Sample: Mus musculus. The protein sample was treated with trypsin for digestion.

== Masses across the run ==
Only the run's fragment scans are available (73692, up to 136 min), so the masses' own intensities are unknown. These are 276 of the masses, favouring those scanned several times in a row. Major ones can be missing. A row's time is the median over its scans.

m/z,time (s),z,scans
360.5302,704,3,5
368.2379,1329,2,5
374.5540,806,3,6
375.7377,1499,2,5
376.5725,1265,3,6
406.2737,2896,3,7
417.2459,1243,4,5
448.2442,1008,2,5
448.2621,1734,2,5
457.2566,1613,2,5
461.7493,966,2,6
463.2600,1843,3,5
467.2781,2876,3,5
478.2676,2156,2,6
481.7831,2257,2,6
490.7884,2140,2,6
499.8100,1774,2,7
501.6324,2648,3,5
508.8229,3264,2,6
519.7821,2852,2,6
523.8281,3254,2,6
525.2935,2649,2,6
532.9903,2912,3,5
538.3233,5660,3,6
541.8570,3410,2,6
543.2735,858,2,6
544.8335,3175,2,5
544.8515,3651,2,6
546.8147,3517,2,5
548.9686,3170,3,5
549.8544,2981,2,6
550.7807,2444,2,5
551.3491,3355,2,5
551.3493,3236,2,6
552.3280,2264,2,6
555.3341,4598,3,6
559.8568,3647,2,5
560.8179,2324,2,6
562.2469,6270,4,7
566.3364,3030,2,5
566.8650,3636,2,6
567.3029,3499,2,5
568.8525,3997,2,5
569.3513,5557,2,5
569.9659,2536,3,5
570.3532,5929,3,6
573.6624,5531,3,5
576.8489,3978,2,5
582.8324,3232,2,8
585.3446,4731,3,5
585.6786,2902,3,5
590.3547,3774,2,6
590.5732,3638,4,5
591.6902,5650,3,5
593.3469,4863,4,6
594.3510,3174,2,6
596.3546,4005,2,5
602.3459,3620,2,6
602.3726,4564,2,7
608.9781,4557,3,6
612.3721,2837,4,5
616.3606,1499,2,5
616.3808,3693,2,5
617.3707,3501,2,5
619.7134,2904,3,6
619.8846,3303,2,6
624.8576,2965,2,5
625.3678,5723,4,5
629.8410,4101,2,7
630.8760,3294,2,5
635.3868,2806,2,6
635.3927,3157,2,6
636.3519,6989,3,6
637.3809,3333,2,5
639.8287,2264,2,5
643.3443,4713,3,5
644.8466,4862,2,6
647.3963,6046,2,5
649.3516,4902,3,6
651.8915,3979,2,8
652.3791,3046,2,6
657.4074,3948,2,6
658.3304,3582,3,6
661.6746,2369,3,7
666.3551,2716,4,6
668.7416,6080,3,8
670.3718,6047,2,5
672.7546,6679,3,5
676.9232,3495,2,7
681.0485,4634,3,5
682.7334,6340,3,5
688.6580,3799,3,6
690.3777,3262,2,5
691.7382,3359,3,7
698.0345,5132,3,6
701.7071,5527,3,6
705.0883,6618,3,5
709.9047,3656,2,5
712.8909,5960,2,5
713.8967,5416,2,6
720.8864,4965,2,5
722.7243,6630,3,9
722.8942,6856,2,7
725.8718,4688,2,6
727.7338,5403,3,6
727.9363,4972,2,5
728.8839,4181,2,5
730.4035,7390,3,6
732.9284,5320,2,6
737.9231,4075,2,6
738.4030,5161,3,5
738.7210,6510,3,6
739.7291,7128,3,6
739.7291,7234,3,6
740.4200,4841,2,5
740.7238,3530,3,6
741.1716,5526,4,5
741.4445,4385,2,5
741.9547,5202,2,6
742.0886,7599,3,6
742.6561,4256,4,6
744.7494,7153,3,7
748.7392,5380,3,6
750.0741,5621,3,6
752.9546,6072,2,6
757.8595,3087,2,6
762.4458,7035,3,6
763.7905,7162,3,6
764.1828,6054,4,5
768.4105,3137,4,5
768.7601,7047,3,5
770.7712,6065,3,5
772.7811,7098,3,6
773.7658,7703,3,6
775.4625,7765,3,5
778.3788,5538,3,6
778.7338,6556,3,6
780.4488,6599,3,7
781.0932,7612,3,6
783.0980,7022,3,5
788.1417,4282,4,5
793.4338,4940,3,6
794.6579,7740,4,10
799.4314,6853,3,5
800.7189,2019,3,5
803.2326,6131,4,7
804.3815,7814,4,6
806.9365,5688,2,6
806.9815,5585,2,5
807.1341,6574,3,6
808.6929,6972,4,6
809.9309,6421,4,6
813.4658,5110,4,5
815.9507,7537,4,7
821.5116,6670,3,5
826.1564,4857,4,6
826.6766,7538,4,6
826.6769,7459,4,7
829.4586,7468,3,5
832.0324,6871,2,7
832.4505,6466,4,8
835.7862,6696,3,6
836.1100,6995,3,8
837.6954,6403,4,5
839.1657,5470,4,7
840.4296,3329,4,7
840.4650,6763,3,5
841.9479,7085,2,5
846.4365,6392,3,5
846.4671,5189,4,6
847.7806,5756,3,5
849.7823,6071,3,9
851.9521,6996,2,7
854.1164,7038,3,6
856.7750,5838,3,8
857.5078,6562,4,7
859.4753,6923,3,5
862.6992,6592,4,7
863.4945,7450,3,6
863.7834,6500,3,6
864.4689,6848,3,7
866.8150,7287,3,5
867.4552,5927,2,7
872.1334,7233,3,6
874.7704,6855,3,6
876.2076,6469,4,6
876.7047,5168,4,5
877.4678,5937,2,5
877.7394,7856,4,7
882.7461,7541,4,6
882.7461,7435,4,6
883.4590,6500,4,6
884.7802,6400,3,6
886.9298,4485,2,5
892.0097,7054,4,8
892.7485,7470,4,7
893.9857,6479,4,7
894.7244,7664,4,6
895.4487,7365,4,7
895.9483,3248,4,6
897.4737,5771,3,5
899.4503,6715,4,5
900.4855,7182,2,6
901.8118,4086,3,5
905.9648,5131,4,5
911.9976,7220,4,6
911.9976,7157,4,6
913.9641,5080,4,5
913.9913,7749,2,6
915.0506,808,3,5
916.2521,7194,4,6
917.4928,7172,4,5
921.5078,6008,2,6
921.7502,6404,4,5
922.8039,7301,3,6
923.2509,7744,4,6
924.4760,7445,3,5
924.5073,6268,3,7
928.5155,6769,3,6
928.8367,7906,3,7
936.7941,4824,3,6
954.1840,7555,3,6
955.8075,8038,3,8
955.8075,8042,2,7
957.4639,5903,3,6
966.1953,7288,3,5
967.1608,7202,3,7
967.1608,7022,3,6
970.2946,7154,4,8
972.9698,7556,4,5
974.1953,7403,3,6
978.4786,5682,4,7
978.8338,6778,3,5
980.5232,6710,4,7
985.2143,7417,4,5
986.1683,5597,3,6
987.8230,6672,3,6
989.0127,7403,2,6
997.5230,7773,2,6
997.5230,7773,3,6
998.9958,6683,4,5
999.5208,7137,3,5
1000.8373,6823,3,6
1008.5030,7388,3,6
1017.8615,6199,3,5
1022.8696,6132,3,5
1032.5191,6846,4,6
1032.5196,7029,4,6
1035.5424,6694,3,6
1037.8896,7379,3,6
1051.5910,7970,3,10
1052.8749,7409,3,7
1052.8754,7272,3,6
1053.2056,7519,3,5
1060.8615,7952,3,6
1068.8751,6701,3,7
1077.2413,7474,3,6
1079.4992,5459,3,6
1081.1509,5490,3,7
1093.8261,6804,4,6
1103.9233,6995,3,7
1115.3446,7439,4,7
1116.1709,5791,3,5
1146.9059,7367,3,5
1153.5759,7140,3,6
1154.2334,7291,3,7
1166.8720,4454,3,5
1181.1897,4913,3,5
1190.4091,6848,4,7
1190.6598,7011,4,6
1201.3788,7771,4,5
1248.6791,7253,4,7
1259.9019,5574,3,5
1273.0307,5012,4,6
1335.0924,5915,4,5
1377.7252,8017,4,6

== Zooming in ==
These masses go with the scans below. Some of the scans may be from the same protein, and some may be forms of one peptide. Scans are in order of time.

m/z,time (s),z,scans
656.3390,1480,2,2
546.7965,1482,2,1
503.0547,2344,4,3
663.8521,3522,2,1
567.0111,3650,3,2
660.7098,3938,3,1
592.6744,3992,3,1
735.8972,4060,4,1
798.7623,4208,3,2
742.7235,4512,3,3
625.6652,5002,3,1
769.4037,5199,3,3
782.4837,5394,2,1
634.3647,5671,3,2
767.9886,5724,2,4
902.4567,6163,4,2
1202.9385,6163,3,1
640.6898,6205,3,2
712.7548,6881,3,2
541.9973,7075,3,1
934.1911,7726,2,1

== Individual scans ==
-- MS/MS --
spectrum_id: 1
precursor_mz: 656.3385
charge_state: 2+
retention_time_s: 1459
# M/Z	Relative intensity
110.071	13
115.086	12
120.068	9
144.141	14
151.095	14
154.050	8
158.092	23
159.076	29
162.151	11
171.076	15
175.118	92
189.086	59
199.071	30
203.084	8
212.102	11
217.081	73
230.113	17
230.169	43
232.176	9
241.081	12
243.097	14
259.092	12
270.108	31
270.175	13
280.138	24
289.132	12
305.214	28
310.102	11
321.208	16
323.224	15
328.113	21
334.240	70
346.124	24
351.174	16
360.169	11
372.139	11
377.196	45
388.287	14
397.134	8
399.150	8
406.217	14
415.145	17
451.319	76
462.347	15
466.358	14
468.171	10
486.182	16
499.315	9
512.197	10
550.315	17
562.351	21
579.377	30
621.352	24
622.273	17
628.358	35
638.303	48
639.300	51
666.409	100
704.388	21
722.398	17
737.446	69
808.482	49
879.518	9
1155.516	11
Ions assigned: y1+ (451.32), y2+ (579.38), y3+ (666.41), y4+ (737.45), y5+ (808.48), y6+ (879.52), b2+ (217.08), b3+ (346.12), y2-NH3+ (562.35), b2-H2O+ (199.07), b3-H2O+ (328.11), b4-H2O+ (415.15), b5-H2O+ (486.18), a2+ (189.09), int SAA-H2O (212.10), int SAA (230.11), intact tag (305.21)
Sequence: SEESAAASQK[TMTpro], firm

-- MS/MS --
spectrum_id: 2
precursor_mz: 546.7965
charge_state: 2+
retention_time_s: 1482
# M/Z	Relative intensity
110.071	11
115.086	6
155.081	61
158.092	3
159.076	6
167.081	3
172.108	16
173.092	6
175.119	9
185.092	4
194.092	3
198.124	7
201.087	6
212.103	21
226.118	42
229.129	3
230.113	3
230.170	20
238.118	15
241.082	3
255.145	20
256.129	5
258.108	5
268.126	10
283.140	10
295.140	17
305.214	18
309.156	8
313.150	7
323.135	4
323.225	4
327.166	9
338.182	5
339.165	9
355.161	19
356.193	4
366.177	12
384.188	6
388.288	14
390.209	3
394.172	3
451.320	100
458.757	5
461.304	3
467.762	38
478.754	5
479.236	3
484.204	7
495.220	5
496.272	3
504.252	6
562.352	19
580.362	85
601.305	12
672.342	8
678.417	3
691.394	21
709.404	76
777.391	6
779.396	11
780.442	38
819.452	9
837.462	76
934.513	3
Ions assigned: y1+ (451.32), y2+ (580.36), y3+ (709.40), y4+ (780.44), y5+ (837.46), y6+ (934.51), y6++ (467.76), y7++ (496.27), b2+ (159.08), b3+ (256.13), b4+ (313.15), b5+ (384.19), y2-H2O+ (562.35), y3-H2O+ (691.39), y5-H2O+ (819.45), y6-H2O++ (458.76), b3-H2O+ (238.12), b4-H2O+ (295.14), b5-H2O+ (366.18), b6-H2O+ (495.22), a5+ (356.19), int GP (155.08), int AE-CO (173.09), int AE (201.09), int GPG (212.10), int PGA (226.12), int GAE (258.11), int GPGA (283.14), int PGAE (355.16), int PGAEE (484.20), intact tag (305.21)
Sequence: TGPGAEEK[TMTpro], firm

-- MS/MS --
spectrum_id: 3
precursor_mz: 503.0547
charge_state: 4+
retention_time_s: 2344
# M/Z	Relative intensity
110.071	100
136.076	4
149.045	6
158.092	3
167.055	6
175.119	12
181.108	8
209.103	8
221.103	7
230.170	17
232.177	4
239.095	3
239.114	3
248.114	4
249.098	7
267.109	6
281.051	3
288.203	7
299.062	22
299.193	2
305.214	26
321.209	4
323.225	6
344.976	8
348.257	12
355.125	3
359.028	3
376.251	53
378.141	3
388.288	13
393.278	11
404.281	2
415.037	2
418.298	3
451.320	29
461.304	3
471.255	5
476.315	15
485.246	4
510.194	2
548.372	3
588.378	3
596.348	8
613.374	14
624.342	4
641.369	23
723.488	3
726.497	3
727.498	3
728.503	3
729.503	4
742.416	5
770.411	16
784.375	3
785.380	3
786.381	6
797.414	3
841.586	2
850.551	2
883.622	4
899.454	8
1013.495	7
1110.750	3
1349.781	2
Ions assigned: y1+ (451.32), y2+ (883.62), y4+ (1110.75), b1+ (376.25), b3+ (641.37), b4+ (770.41), b5+ (899.45), b6+ (1013.50), b3-NH3+ (624.34), a1+ (348.26), a2+ (476.32), a3+ (613.37), a4+ (742.42), int HE-CO (239.11), int HE-H2O (249.10), int HE (267.11), int HEEN (510.19), immonium H (110.07), intact tag (305.21)
Sequence: [TMTpro]-AQHEENIK[TMTpro]K[TMTpro], firm

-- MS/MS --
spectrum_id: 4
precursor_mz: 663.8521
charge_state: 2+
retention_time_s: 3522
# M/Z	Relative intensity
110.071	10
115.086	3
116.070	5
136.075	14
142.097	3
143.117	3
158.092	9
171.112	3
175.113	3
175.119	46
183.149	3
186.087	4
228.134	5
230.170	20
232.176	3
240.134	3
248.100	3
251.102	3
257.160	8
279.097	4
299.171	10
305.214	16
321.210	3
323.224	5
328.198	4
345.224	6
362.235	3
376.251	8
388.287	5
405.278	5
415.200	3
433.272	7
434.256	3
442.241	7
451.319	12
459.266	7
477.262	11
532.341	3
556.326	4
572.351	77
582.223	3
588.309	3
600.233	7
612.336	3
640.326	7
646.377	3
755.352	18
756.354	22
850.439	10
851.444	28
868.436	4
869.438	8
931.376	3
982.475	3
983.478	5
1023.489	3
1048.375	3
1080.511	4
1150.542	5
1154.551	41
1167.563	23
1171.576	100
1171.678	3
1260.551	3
Ions assigned: y1+ (175.12), y3+ (345.22), y4+ (459.27), y5+ (572.35), y7+ (850.44), b1+ (362.24), b2+ (477.26), b3+ (640.33), b4+ (755.35), b5+ (868.44), b6+ (982.48), y1-NH3+ (158.09), y2-NH3+ (257.16), y3-NH3+ (328.20), y4-NH3+ (442.24), a3+ (612.34), int LNA (299.17), immonium Y (136.08), intact tag (305.21)
Sequence: [TMTpro]-GDYDLNAVR, firm

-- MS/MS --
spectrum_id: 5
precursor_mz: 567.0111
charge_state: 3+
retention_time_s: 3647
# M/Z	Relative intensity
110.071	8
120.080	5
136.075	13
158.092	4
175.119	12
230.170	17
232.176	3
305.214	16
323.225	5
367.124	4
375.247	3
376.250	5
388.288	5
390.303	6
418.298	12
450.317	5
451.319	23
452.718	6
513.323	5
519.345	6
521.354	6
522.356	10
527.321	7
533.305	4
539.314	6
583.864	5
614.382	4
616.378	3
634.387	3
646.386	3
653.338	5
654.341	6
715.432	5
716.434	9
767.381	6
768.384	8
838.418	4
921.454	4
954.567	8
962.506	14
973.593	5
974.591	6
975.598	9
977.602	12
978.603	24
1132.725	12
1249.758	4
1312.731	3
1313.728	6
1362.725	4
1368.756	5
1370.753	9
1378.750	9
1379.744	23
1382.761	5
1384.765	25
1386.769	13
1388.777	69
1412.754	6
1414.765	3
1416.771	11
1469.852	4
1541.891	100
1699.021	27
Ions assigned: y1+ (175.12), y5+ (533.31), y6+ (646.39), y9+ (962.51), b3+ (954.57), b4++ (527.32), b5++ (583.86), b6++ (634.39), y1-NH3+ (158.09), b6-H2O+ (1249.76), prec+ (1699.02), intact tag (305.21)
Sequence: [TMTpro]-K[TMTpro]GC[Carbamidomethyl]VITISGR, good

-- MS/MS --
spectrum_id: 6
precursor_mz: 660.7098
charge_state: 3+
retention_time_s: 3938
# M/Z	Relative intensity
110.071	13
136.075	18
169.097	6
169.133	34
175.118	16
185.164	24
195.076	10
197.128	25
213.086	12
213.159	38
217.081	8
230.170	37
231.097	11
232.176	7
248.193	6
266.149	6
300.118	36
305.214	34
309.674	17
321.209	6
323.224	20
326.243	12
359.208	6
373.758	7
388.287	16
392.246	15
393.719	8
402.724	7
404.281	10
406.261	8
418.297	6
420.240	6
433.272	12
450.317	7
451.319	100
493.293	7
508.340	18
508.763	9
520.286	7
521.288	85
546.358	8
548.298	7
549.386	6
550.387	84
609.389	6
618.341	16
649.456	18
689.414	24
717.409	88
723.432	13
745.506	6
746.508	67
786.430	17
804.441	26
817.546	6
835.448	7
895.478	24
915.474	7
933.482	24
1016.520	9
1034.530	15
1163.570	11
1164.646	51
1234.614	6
Ions assigned: y1+ (451.32), y2+ (550.39), y3+ (649.46), y4+ (746.51), y4++ (373.76), y5+ (817.55), b1+ (392.25), b2+ (521.29), b3+ (618.34), b4+ (717.41), b5+ (804.44), b6+ (933.48), b7+ (1034.53), b8+ (1163.57), b9+ (1234.61), b5-H2O+ (786.43), b6-H2O+ (915.47), b7-H2O+ (1016.52), a2+ (493.29), a4+ (689.41), int AP (169.10), int PV-CO (169.13), int PV (197.13), int ET-H2O (213.09), int SE (217.08), int ET (231.10), intact tag (305.21)
Sequence: [TMTpro]-SEPVSETEAPVVK[TMTpro], firm

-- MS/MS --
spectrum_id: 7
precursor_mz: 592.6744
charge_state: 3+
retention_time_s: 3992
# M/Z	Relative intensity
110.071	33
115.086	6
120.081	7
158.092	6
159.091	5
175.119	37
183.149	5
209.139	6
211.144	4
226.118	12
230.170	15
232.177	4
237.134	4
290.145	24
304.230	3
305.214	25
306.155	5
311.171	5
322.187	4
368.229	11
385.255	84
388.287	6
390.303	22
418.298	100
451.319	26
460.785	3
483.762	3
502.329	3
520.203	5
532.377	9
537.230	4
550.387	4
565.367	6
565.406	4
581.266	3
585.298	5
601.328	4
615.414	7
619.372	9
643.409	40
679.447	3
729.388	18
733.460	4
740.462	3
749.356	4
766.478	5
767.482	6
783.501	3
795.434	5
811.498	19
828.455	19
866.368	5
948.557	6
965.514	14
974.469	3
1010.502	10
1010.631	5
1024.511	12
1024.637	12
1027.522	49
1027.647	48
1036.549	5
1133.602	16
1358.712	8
Ions assigned: y1+ (175.12), y3+ (385.26), y5+ (601.33), y6+ (729.39), y7+ (828.46), y8+ (965.51), y9+ (1036.55), y10+ (1133.60), y12+ (1358.71), b1+ (418.30), b3+ (643.41), b4+ (740.46), b5+ (811.50), b6+ (948.56), y1-NH3+ (158.09), y3-NH3+ (368.23), a1+ (390.30), a3+ (615.41), a5+ (783.50), int PL-CO (183.15), int HV-CO (209.14), int PL (211.14), int PQ (226.12), int HV (237.13), int PAH (306.16), immonium H (110.07), intact tag (305.21)
Sequence: [TMTpro]-LPQPAHVQTDPLR, firm

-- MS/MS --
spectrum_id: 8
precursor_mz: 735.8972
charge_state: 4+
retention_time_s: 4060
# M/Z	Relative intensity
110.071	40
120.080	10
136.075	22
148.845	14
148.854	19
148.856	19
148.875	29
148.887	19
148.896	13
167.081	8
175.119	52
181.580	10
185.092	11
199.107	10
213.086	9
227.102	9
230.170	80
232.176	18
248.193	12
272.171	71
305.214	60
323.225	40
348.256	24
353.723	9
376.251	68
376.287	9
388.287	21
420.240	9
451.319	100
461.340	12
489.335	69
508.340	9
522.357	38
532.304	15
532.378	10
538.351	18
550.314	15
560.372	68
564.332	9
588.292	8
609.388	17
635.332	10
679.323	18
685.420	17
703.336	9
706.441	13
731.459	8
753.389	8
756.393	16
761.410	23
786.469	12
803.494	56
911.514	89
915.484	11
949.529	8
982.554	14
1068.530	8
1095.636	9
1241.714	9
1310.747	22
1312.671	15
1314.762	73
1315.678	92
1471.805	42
Ions assigned: y1+ (451.32), y2+ (522.36), y3+ (609.39), y4+ (706.44), y4++ (353.72), y5+ (803.49), b3+ (550.31), b6+ (761.41), b8+ (915.48), b13+ (1312.67), y5-NH3+ (786.47), y10-NH3+ (1241.71), b3-H2O+ (532.30), intact tag (305.21)
Sequence: [TMTpro]-TGSPGGPGVGGSPGGGAAGASPSLPPSAK[TMTpro], good

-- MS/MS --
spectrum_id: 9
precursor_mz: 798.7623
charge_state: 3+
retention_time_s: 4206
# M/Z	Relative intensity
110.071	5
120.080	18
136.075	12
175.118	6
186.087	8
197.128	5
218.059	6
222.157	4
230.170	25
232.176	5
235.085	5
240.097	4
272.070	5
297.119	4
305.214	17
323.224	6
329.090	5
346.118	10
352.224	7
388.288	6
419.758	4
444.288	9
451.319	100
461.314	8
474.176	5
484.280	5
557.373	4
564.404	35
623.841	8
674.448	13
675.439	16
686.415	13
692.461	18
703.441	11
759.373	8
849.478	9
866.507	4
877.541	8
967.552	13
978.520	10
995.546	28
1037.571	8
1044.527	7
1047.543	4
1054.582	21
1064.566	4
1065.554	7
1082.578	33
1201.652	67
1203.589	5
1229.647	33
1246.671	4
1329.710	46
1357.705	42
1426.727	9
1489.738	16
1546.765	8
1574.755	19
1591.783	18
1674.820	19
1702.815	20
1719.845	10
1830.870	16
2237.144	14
Ions assigned: y1+ (451.32), y2+ (564.40), y3+ (692.46), y5+ (877.54), y6+ (1037.57), b1+ (461.31), b3+ (703.44), b3++ (352.22), b4+ (866.51), b5+ (995.55), b6+ (1082.58), b7+ (1229.65), b8+ (1357.71), b9++ (759.37), b10+ (1574.76), b11+ (1702.82), b12+ (1830.87), y3-H2O+ (674.45), y11-NH3+ (1674.82), b2-NH3+ (557.37), b3-NH3+ (686.42), b4-NH3+ (849.48), b5-NH3+ (978.52), b6-H2O+ (1064.57), b6-NH3+ (1065.55), a5+ (967.55), a6+ (1054.58), a7+ (1201.65), a8+ (1329.71), a10+ (1546.77), int GQ (186.09), int C[Carbamidomethyl]G (218.06), int QC[Carbamidomethyl]G (346.12), int QC[Carbamidomethyl]GQ (474.18), immonium F (120.08), immonium Y (136.08), intact tag (305.21)
Sequence: [TMTpro]-RLEYESFQC[Carbamidomethyl]GQQIK[TMTpro], firm

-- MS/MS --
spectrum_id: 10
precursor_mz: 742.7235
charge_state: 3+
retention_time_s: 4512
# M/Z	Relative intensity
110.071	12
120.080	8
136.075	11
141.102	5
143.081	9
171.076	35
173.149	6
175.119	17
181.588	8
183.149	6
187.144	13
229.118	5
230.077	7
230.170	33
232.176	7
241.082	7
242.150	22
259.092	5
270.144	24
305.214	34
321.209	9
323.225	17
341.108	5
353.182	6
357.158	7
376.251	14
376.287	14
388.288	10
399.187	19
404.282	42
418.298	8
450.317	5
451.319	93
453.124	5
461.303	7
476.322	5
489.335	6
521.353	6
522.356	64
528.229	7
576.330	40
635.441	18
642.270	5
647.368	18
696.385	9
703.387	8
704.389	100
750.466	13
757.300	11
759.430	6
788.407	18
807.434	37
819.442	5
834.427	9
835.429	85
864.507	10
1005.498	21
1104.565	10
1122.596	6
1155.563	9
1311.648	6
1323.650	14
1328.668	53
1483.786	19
Ions assigned: y1+ (451.32), y2+ (522.36), y3+ (635.44), y4+ (750.47), y5+ (864.51), y7+ (1122.60), b1+ (404.28), b2+ (461.30), b3+ (576.33), b4+ (647.37), b5+ (704.39), b6+ (835.43), b8+ (1005.50), b9+ (1104.57), a1+ (376.29), a6+ (807.43), int P[Oxidation]G-CO (143.08), int P[Oxidation]G (171.08), int VE (229.12), int ND (230.08), int EE-H2O (241.08), int EE (259.09), int P[Oxidation]GV (270.14), int P[Oxidation]GVE (399.19), int P[Oxidation]GVEE (528.23), int P[Oxidation]GVEEN (642.27), intact tag (305.21)
Sequence: [TMTpro]-VGDAGMP[Oxidation]GVEENDLAK[TMTpro], fair or [TMTpro]-VGDAGM[Oxidation]PGVEENDLAK[TMTpro], speculative

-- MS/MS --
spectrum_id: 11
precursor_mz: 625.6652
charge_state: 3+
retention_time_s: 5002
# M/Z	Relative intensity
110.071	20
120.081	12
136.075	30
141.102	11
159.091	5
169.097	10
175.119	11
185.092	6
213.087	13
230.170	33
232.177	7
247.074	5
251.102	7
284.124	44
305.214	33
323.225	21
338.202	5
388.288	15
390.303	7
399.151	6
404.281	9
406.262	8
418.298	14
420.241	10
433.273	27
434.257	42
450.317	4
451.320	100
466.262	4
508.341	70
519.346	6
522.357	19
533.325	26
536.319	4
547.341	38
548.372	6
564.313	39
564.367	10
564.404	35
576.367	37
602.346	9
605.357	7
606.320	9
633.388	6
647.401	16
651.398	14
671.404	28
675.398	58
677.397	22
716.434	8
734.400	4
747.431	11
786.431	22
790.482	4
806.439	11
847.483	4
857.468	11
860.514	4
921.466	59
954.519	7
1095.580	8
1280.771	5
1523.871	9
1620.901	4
Ions assigned: y1+ (451.32), y2+ (508.34), y3+ (671.40), y4+ (786.43), y5+ (857.47), y6+ (954.52), b1+ (434.26), b2+ (547.34), b3+ (675.40), b4+ (806.44), b5+ (921.47), a1+ (406.26), a2+ (519.35), a3+ (647.40), int PA-CO (141.10), int PA (169.10), int DP-CO (185.09), int DP (213.09), int MD (247.07), int DPA (284.12), int DPAD (399.15), immonium Y (136.08), intact tag (305.21)
Sequence: [TMTpro]-ELQMDPADYGK[TMTpro], firm

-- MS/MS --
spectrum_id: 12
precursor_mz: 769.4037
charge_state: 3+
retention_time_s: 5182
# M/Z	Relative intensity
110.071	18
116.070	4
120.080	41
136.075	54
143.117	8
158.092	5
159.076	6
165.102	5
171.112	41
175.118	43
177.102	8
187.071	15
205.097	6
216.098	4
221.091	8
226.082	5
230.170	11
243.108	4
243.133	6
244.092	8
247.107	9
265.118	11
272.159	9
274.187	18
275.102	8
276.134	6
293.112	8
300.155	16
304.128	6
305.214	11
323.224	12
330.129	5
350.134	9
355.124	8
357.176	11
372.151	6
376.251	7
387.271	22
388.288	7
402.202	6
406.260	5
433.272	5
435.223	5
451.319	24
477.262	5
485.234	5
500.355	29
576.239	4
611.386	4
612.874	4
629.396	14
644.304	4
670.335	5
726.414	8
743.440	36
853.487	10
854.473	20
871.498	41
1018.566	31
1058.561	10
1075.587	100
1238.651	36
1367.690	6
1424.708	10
Ions assigned: nothing assigned
Sequence: none found

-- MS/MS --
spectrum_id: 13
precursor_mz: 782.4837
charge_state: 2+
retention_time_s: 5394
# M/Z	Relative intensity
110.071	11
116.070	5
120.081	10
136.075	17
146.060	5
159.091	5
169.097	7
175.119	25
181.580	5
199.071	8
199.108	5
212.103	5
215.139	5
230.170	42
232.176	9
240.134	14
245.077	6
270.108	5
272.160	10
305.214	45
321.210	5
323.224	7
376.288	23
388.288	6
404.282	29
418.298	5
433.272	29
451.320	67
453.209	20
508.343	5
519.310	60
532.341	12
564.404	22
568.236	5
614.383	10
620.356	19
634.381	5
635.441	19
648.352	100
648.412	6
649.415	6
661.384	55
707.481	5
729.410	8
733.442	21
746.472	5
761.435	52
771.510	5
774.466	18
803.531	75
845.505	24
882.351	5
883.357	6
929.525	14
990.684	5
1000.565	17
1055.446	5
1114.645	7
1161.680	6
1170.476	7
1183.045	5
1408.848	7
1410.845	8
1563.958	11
Ions assigned: y1+ (451.32), y2+ (564.40), y3+ (635.44), y5+ (803.53), b1+ (404.28), b2+ (519.31), b3+ (648.35), b4+ (761.44), b6+ (929.53), b7+ (1000.57), a1+ (376.29), a3+ (620.36), a4+ (733.44), prec+ (1563.96), int PA (169.10), int PAA (240.13), int DE (245.08), intact tag (305.21)
Sequence: [TMTpro]-VDELPAALK[TMTpro], firm

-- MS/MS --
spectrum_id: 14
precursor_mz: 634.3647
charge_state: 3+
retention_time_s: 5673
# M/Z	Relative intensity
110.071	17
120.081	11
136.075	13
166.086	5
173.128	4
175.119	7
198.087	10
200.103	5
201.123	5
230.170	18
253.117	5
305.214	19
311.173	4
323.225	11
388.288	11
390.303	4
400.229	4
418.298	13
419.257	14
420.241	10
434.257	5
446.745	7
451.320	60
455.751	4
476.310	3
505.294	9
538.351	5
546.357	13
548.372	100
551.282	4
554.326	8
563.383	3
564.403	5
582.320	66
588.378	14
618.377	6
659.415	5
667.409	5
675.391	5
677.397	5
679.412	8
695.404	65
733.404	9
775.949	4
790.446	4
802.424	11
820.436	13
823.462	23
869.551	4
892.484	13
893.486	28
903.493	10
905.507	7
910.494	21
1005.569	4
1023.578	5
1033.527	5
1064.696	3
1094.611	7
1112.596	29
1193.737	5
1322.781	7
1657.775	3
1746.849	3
Ions assigned: y1+ (451.32), y2+ (548.37), y3+ (679.41), b1+ (419.26), b2+ (582.32), b3+ (695.40), b4+ (823.46), b5+ (910.49), b6+ (1023.58), b7+ (1094.61), y4-NH3+ (790.45), y10-NH3++ (733.40), b3-H2O+ (677.40), b5-H2O+ (892.48), b6-H2O+ (1005.57), a2+ (554.33), a3+ (667.41), int SL-CO (173.13), int AQ (200.10), int SL (201.12), immonium Y (136.08), intact tag (305.21)
Sequence: [TMTpro]-NYIQSLAQMPK[TMTpro], firm

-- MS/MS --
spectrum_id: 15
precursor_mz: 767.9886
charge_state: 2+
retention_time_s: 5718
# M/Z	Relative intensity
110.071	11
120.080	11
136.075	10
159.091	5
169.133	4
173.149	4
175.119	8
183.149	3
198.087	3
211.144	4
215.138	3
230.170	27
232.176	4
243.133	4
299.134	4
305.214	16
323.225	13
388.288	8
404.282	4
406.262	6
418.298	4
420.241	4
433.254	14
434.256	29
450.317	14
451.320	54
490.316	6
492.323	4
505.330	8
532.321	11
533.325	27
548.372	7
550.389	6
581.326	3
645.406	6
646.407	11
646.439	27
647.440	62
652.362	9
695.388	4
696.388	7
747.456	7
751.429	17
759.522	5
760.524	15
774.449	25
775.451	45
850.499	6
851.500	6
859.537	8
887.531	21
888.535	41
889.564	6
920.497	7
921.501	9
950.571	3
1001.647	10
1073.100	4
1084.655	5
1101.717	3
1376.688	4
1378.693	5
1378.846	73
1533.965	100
Ions assigned: y1+ (451.32), y2+ (550.39), y3+ (647.44), y4+ (760.52), y5+ (889.56), y7+ (1101.72), b1+ (434.26), b2+ (533.33), b3+ (646.41), b4+ (775.45), b5+ (888.54), b7+ (1084.66), a1+ (406.26), a2+ (505.33), a4+ (747.46), intact tag (305.21)
Sequence: [TMTpro]-EVIELPVK[TMTpro], firm

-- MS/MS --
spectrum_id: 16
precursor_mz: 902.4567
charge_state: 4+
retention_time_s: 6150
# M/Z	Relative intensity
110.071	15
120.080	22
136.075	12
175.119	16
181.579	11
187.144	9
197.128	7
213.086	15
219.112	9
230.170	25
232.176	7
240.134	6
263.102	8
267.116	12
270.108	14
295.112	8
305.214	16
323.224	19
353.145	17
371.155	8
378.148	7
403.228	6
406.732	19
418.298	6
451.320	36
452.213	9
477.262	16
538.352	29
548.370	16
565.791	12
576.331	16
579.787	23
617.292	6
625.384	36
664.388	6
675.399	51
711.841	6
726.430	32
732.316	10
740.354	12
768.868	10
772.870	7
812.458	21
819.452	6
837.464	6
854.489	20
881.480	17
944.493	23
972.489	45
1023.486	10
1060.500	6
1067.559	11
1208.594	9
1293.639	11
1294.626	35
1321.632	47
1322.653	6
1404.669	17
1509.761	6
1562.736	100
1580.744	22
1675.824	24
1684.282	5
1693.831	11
Ions assigned: y1+ (451.32), y2+ (538.35), y3+ (625.38), y4+ (726.43), y5+ (854.49), b2+ (477.26), b3+ (576.33), b4+ (675.40), b5+ (812.46), b5++ (406.73), b6+ (972.49), b7++ (579.79), b8+ (1321.63), b9++ (711.84), b10++ (740.35), b11+ (1580.74), b12+ (1693.83), y5-NH3+ (837.46), b9-H2O+ (1404.67), b11-H2O+ (1562.74), b12-H2O+ (1675.82), b16-H2O++ (1023.49), a6+ (944.49), a8+ (1293.64), int PD (213.09), int FD (263.10), int PDG (270.11), int PDGT (371.16), int PDGTVF (617.29), immonium H (110.07), immonium F (120.08), immonium Y (136.08), intact tag (305.21)
Sequence: [TMTpro]-GDVVHC[Carbamidomethyl]WYTGTLPDGTVFDTNIQTSSK[TMTpro], firm

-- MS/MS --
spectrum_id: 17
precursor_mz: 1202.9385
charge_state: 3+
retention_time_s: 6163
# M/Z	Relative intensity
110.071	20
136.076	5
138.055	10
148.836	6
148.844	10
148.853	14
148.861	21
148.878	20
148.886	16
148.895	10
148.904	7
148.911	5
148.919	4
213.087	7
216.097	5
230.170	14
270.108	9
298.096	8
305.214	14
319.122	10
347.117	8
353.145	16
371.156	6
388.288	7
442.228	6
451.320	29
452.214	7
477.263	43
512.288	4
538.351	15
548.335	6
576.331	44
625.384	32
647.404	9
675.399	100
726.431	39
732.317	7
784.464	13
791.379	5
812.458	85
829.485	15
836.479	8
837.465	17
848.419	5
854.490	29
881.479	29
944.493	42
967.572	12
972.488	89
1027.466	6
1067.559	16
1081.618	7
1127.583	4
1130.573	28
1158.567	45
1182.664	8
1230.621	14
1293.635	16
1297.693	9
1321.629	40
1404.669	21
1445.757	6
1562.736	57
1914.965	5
The same neutral mass as scan 16, at another charge and at about the same time. Recurring here: scan 16's b5+, b6+, b8+, y1+, y2+, y3+, y4+ and y5+.
Ions assigned: y1+ (451.32), y2+ (538.35), y3+ (625.38), y4+ (726.43), y5+ (854.49), y6+ (967.57), y7+ (1081.62), y8+ (1182.66), y9+ (1297.69), b2+ (477.26), b3+ (576.33), b4+ (675.40), b5+ (812.46), b6+ (972.49), b7+ (1158.57), b8+ (1321.63), y5-H2O+ (836.48), y5-NH3+ (837.47), b9-H2O+ (1404.67), b11-H2O+ (1562.74), a3+ (548.34), a4+ (647.40), a5+ (784.46), a6+ (944.49), a7+ (1130.57), a8+ (1293.64), int PD (213.09), int TN (216.10), int PDG (270.11), int HC[Carbamidomethyl] (298.10), int C[Carbamidomethyl]W-CO (319.12), int C[Carbamidomethyl]W (347.12), int PDGT (371.16), immonium H (110.07), immonium Y (136.08), intact tag (305.21)
Sequence: [TMTpro]-GDVVHC[Carbamidomethyl]WYTGTLPDGTVFDTNIQTSSK[TMTpro], firm

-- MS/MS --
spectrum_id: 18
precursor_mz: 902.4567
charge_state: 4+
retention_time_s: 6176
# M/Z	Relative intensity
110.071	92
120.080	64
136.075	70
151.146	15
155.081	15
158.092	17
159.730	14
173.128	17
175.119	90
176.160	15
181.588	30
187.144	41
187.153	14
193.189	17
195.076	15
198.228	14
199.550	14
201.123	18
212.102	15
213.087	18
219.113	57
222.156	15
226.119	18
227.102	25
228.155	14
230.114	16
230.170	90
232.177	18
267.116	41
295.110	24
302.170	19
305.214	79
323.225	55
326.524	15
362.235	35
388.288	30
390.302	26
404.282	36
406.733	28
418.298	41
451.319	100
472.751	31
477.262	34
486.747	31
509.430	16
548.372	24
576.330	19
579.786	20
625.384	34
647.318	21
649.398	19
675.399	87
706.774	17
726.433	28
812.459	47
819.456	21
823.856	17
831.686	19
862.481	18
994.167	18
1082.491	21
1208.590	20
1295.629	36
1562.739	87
The same precursor as scan 16 and at about the same time. Recurring here: that scan's b3+, b4+, b5+, b5++, b7++, y1+, y3+ and y4+.
Ions assigned: y1+ (451.32), y3+ (625.38), y4+ (726.43), b1+ (362.24), b2+ (477.26), b3+ (576.33), b4+ (675.40), b5+ (812.46), b5++ (406.73), b6++ (486.75), b7++ (579.79), b11-H2O+ (1562.74), immonium H (110.07), immonium F (120.08), immonium Y (136.08), intact tag (305.21)
Sequence: [TMTpro]-GDVVHC[Carbamidomethyl]WYTGTLPDGTVFDTNIQTSSK[TMTpro], good

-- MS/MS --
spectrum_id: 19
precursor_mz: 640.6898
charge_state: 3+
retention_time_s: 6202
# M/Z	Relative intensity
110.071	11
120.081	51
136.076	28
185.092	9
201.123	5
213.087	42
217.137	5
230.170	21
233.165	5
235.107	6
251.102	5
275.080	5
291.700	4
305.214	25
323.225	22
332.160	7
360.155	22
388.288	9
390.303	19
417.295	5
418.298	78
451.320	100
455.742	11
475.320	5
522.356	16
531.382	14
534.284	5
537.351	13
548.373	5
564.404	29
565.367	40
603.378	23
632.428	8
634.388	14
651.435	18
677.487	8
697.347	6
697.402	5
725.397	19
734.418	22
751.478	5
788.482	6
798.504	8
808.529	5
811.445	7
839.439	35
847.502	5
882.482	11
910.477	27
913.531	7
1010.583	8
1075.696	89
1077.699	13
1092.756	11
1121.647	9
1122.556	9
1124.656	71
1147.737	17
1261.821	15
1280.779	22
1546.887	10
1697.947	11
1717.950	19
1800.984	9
Ions assigned: y1+ (451.32), y3+ (651.44), y4+ (798.50), y5+ (913.53), y6+ (1010.58), b1+ (418.30), b2+ (565.37), b3+ (725.40), b4+ (839.44), b5+ (910.48), b7+ (1122.56), a1+ (390.30), a3+ (697.40), a4+ (811.45), a5+ (882.48), int PDF (360.16), immonium F (120.08), intact tag (305.21)
Sequence: [TMTpro]-IFC[Carbamidomethyl]NAPDFISK[TMTpro], good or [TMTpro]-IFC[Carbamidomethyl]NAPDFSIK[TMTpro], speculative

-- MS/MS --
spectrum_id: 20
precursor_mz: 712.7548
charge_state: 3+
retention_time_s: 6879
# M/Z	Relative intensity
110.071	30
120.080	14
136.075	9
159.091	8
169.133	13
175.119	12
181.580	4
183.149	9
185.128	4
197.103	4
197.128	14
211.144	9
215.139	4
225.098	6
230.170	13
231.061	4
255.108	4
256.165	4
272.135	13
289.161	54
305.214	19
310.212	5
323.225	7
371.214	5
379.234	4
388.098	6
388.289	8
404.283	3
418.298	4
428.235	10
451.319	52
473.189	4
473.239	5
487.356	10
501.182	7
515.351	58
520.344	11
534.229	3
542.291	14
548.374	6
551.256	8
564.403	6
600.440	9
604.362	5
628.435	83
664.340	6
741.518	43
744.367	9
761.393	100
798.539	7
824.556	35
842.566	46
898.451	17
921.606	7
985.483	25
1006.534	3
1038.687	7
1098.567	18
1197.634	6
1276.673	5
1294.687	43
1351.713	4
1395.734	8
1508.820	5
Ions assigned: y1+ (175.12), y2+ (289.16), y4+ (551.26), y5+ (664.34), y6+ (761.39), y7+ (898.45), y8+ (985.48), y9+ (1098.57), y10+ (1197.63), y11+ (1294.69), y12+ (1395.73), y13+ (1508.82), b2+ (515.35), b3+ (628.44), b4+ (741.52), b5+ (842.57), b7+ (1038.69), y2-NH3+ (272.14), y4-NH3+ (534.23), y6-NH3+ (744.37), y11-H2O+ (1276.67), b5-H2O+ (824.56), b6-H2O+ (921.61), a2+ (487.36), a3+ (600.44), int PV-CO (169.13), int PI-CO (183.15), int SH-CO (197.10), int PV (197.13), int PI (211.14), int LT (215.14), int SH (225.10), int PVL (310.21), int PIFD (473.24), immonium H (110.07), immonium F (120.08), intact tag (305.21)
Sequence: [TMTpro]-PLLLTPVLSHPIFDNR, firm

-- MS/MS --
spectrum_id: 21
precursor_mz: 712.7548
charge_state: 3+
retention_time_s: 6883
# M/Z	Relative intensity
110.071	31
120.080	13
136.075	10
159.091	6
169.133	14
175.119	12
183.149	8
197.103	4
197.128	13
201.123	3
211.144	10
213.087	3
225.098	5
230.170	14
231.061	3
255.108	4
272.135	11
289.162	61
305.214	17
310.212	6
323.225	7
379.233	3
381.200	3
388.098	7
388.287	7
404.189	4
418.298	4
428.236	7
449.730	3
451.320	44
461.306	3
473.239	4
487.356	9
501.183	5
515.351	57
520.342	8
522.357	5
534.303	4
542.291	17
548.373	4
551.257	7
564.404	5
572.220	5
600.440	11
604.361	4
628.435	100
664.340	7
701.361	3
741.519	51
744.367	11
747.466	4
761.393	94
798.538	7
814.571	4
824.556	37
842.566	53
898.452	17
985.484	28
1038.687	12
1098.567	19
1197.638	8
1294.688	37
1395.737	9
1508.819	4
The same precursor as scan 20 and at about the same time. The peaks in common include scan 20's y6+, y7+, y8+, y9+, y10+, y11+, y12+ and y13+.
Ions assigned: y1+ (175.12), y2+ (289.16), y3+ (404.19), y4+ (551.26), y5+ (664.34), y6+ (761.39), y6++ (381.20), y7+ (898.45), y7++ (449.73), y8+ (985.48), y9+ (1098.57), y10+ (1197.64), y11+ (1294.69), y12+ (1395.74), y13+ (1508.82), b2+ (515.35), b3+ (628.44), b4+ (741.52), b5+ (842.57), b7+ (1038.69), y2-NH3+ (272.14), y6-NH3+ (744.37), b5-H2O+ (824.56), a2+ (487.36), a3+ (600.44), a5+ (814.57), int PV-CO (169.13), int PI-CO (183.15), int SH-CO (197.10), int PV (197.13), int LS (201.12), int PI (211.14), int SH (225.10), int PVL (310.21), int PIFD (473.24), int PVLSH (534.30), immonium H (110.07), immonium F (120.08), intact tag (305.21)
Sequence: [TMTpro]-PLLLTPVLSHPIFDNR, firm

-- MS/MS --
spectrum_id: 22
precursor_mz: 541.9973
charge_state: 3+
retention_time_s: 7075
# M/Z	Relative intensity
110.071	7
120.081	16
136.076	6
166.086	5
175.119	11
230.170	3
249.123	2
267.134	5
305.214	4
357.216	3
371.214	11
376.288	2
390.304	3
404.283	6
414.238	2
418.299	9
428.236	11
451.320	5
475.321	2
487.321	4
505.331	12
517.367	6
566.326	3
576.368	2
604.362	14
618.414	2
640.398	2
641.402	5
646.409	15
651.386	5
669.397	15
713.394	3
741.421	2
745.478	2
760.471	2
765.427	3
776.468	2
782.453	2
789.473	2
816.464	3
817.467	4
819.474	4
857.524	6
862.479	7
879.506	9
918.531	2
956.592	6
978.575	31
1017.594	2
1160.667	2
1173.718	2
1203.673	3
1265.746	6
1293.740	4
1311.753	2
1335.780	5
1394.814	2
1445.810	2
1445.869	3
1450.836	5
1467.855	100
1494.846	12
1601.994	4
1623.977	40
Ions assigned: nothing assigned
Sequence: no confident match

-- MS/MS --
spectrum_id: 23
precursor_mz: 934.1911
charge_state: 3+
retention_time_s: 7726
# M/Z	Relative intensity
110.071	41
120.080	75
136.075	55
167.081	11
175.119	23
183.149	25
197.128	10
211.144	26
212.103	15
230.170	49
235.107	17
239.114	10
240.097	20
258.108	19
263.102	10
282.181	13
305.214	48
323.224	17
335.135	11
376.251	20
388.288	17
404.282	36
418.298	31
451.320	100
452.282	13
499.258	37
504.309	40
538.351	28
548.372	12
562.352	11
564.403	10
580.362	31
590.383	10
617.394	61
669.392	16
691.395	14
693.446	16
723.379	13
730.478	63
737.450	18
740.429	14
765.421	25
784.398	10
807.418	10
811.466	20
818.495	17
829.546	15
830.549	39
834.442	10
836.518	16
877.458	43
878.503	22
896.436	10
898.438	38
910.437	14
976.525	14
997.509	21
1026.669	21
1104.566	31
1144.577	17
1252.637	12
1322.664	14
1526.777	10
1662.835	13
Ions assigned: y1+ (451.32), y2+ (580.36), y3+ (693.45), b4+ (784.40), b5+ (898.44), b6+ (997.51), b7+ (1144.58), y2-H2O+ (562.35), b5-CH4SO+ (834.44), int PLA (282.18), immonium F (120.08), intact tag (305.21)
Sequence: [TMTpro]-M[Oxidation]NFANVFIGANPLAVDLLEK[TMTpro], good

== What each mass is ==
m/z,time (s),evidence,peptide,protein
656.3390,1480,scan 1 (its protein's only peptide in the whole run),SEESAAASQK[TMTpro],Tulp3 (rests on one peptide)
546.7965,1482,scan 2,TGPGAEEK[TMTpro],Plekha5
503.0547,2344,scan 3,[TMTpro]-AQHEENIK[TMTpro]K[TMTpro],Golm2
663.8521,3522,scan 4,[TMTpro]-GDYDLNAVR,Rela
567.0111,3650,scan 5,[TMTpro]-K[TMTpro]GC[Carbamidomethyl]VITISGR,Acot7
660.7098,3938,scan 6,[TMTpro]-SEPVSETEAPVVK[TMTpro],Plekha5
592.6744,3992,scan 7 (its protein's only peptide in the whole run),[TMTpro]-LPQPAHVQTDPLR,Tlcd1 (rests on one peptide)
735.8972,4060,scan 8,[TMTpro]-TGSPGGPGVGGSPGGGAAGASPSLPPSAK[TMTpro],Dync1li1
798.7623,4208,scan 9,[TMTpro]-RLEYESFQC[Carbamidomethyl]GQQIK[TMTpro],Golm2
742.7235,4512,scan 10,[TMTpro]-VGDAGMP[Oxidation]GVEENDLAK[TMTpro] (site uncertain),Golm2
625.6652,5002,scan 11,[TMTpro]-ELQMDPADYGK[TMTpro],Golm2
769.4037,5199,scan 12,no label,-
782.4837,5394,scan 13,[TMTpro]-VDELPAALK[TMTpro],Golm2
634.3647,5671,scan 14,[TMTpro]-NYIQSLAQMPK[TMTpro],Mapk14
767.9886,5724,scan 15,[TMTpro]-EVIELPVK[TMTpro],Psmc5
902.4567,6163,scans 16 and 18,[TMTpro]-GDVVHC[Carbamidomethyl]WYTGTLPDGTVFDTNIQTSSK[TMTpro],Fkbp3
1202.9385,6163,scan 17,[TMTpro]-GDVVHC[Carbamidomethyl]WYTGTLPDGTVFDTNIQTSSK[TMTpro],Fkbp3
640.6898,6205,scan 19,[TMTpro]-IFC[Carbamidomethyl]NAPDFISK[TMTpro],Kctd4
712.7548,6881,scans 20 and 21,[TMTpro]-PLLLTPVLSHPIFDNR,Rela
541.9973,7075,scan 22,no label,-
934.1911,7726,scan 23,[TMTpro]-M[Oxidation]NFANVFIGANPLAVDLLEK[TMTpro],Mapk14

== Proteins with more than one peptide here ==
- Scans 2 and 6: 2 peptides of Pleckstrin homology domain containing, family A member 5 (Plekha5, E9Q6H8). These scans cover residues 490-497 and 994-1006 of its 1269 residues.
- Scans 3, 9, 10, 11 and 13: 5 peptides of Protein GOLM2 (Golm2, Q6P2L7). These scans cover residues 157-170, 174-182, 245-269 and 418-428 of its 435 residues.
- Scans 4, 20 and 21: 2 peptides of Transcription factor p65 (Rela, Q04207). These scans cover residues 150-158 and 172-187 of its 549 residues.
- Scans 14 and 23: 2 peptides of Mitogen-activated protein kinase 14 (Mapk14, P47811). These scans cover residues 257-287 of its 360 residues.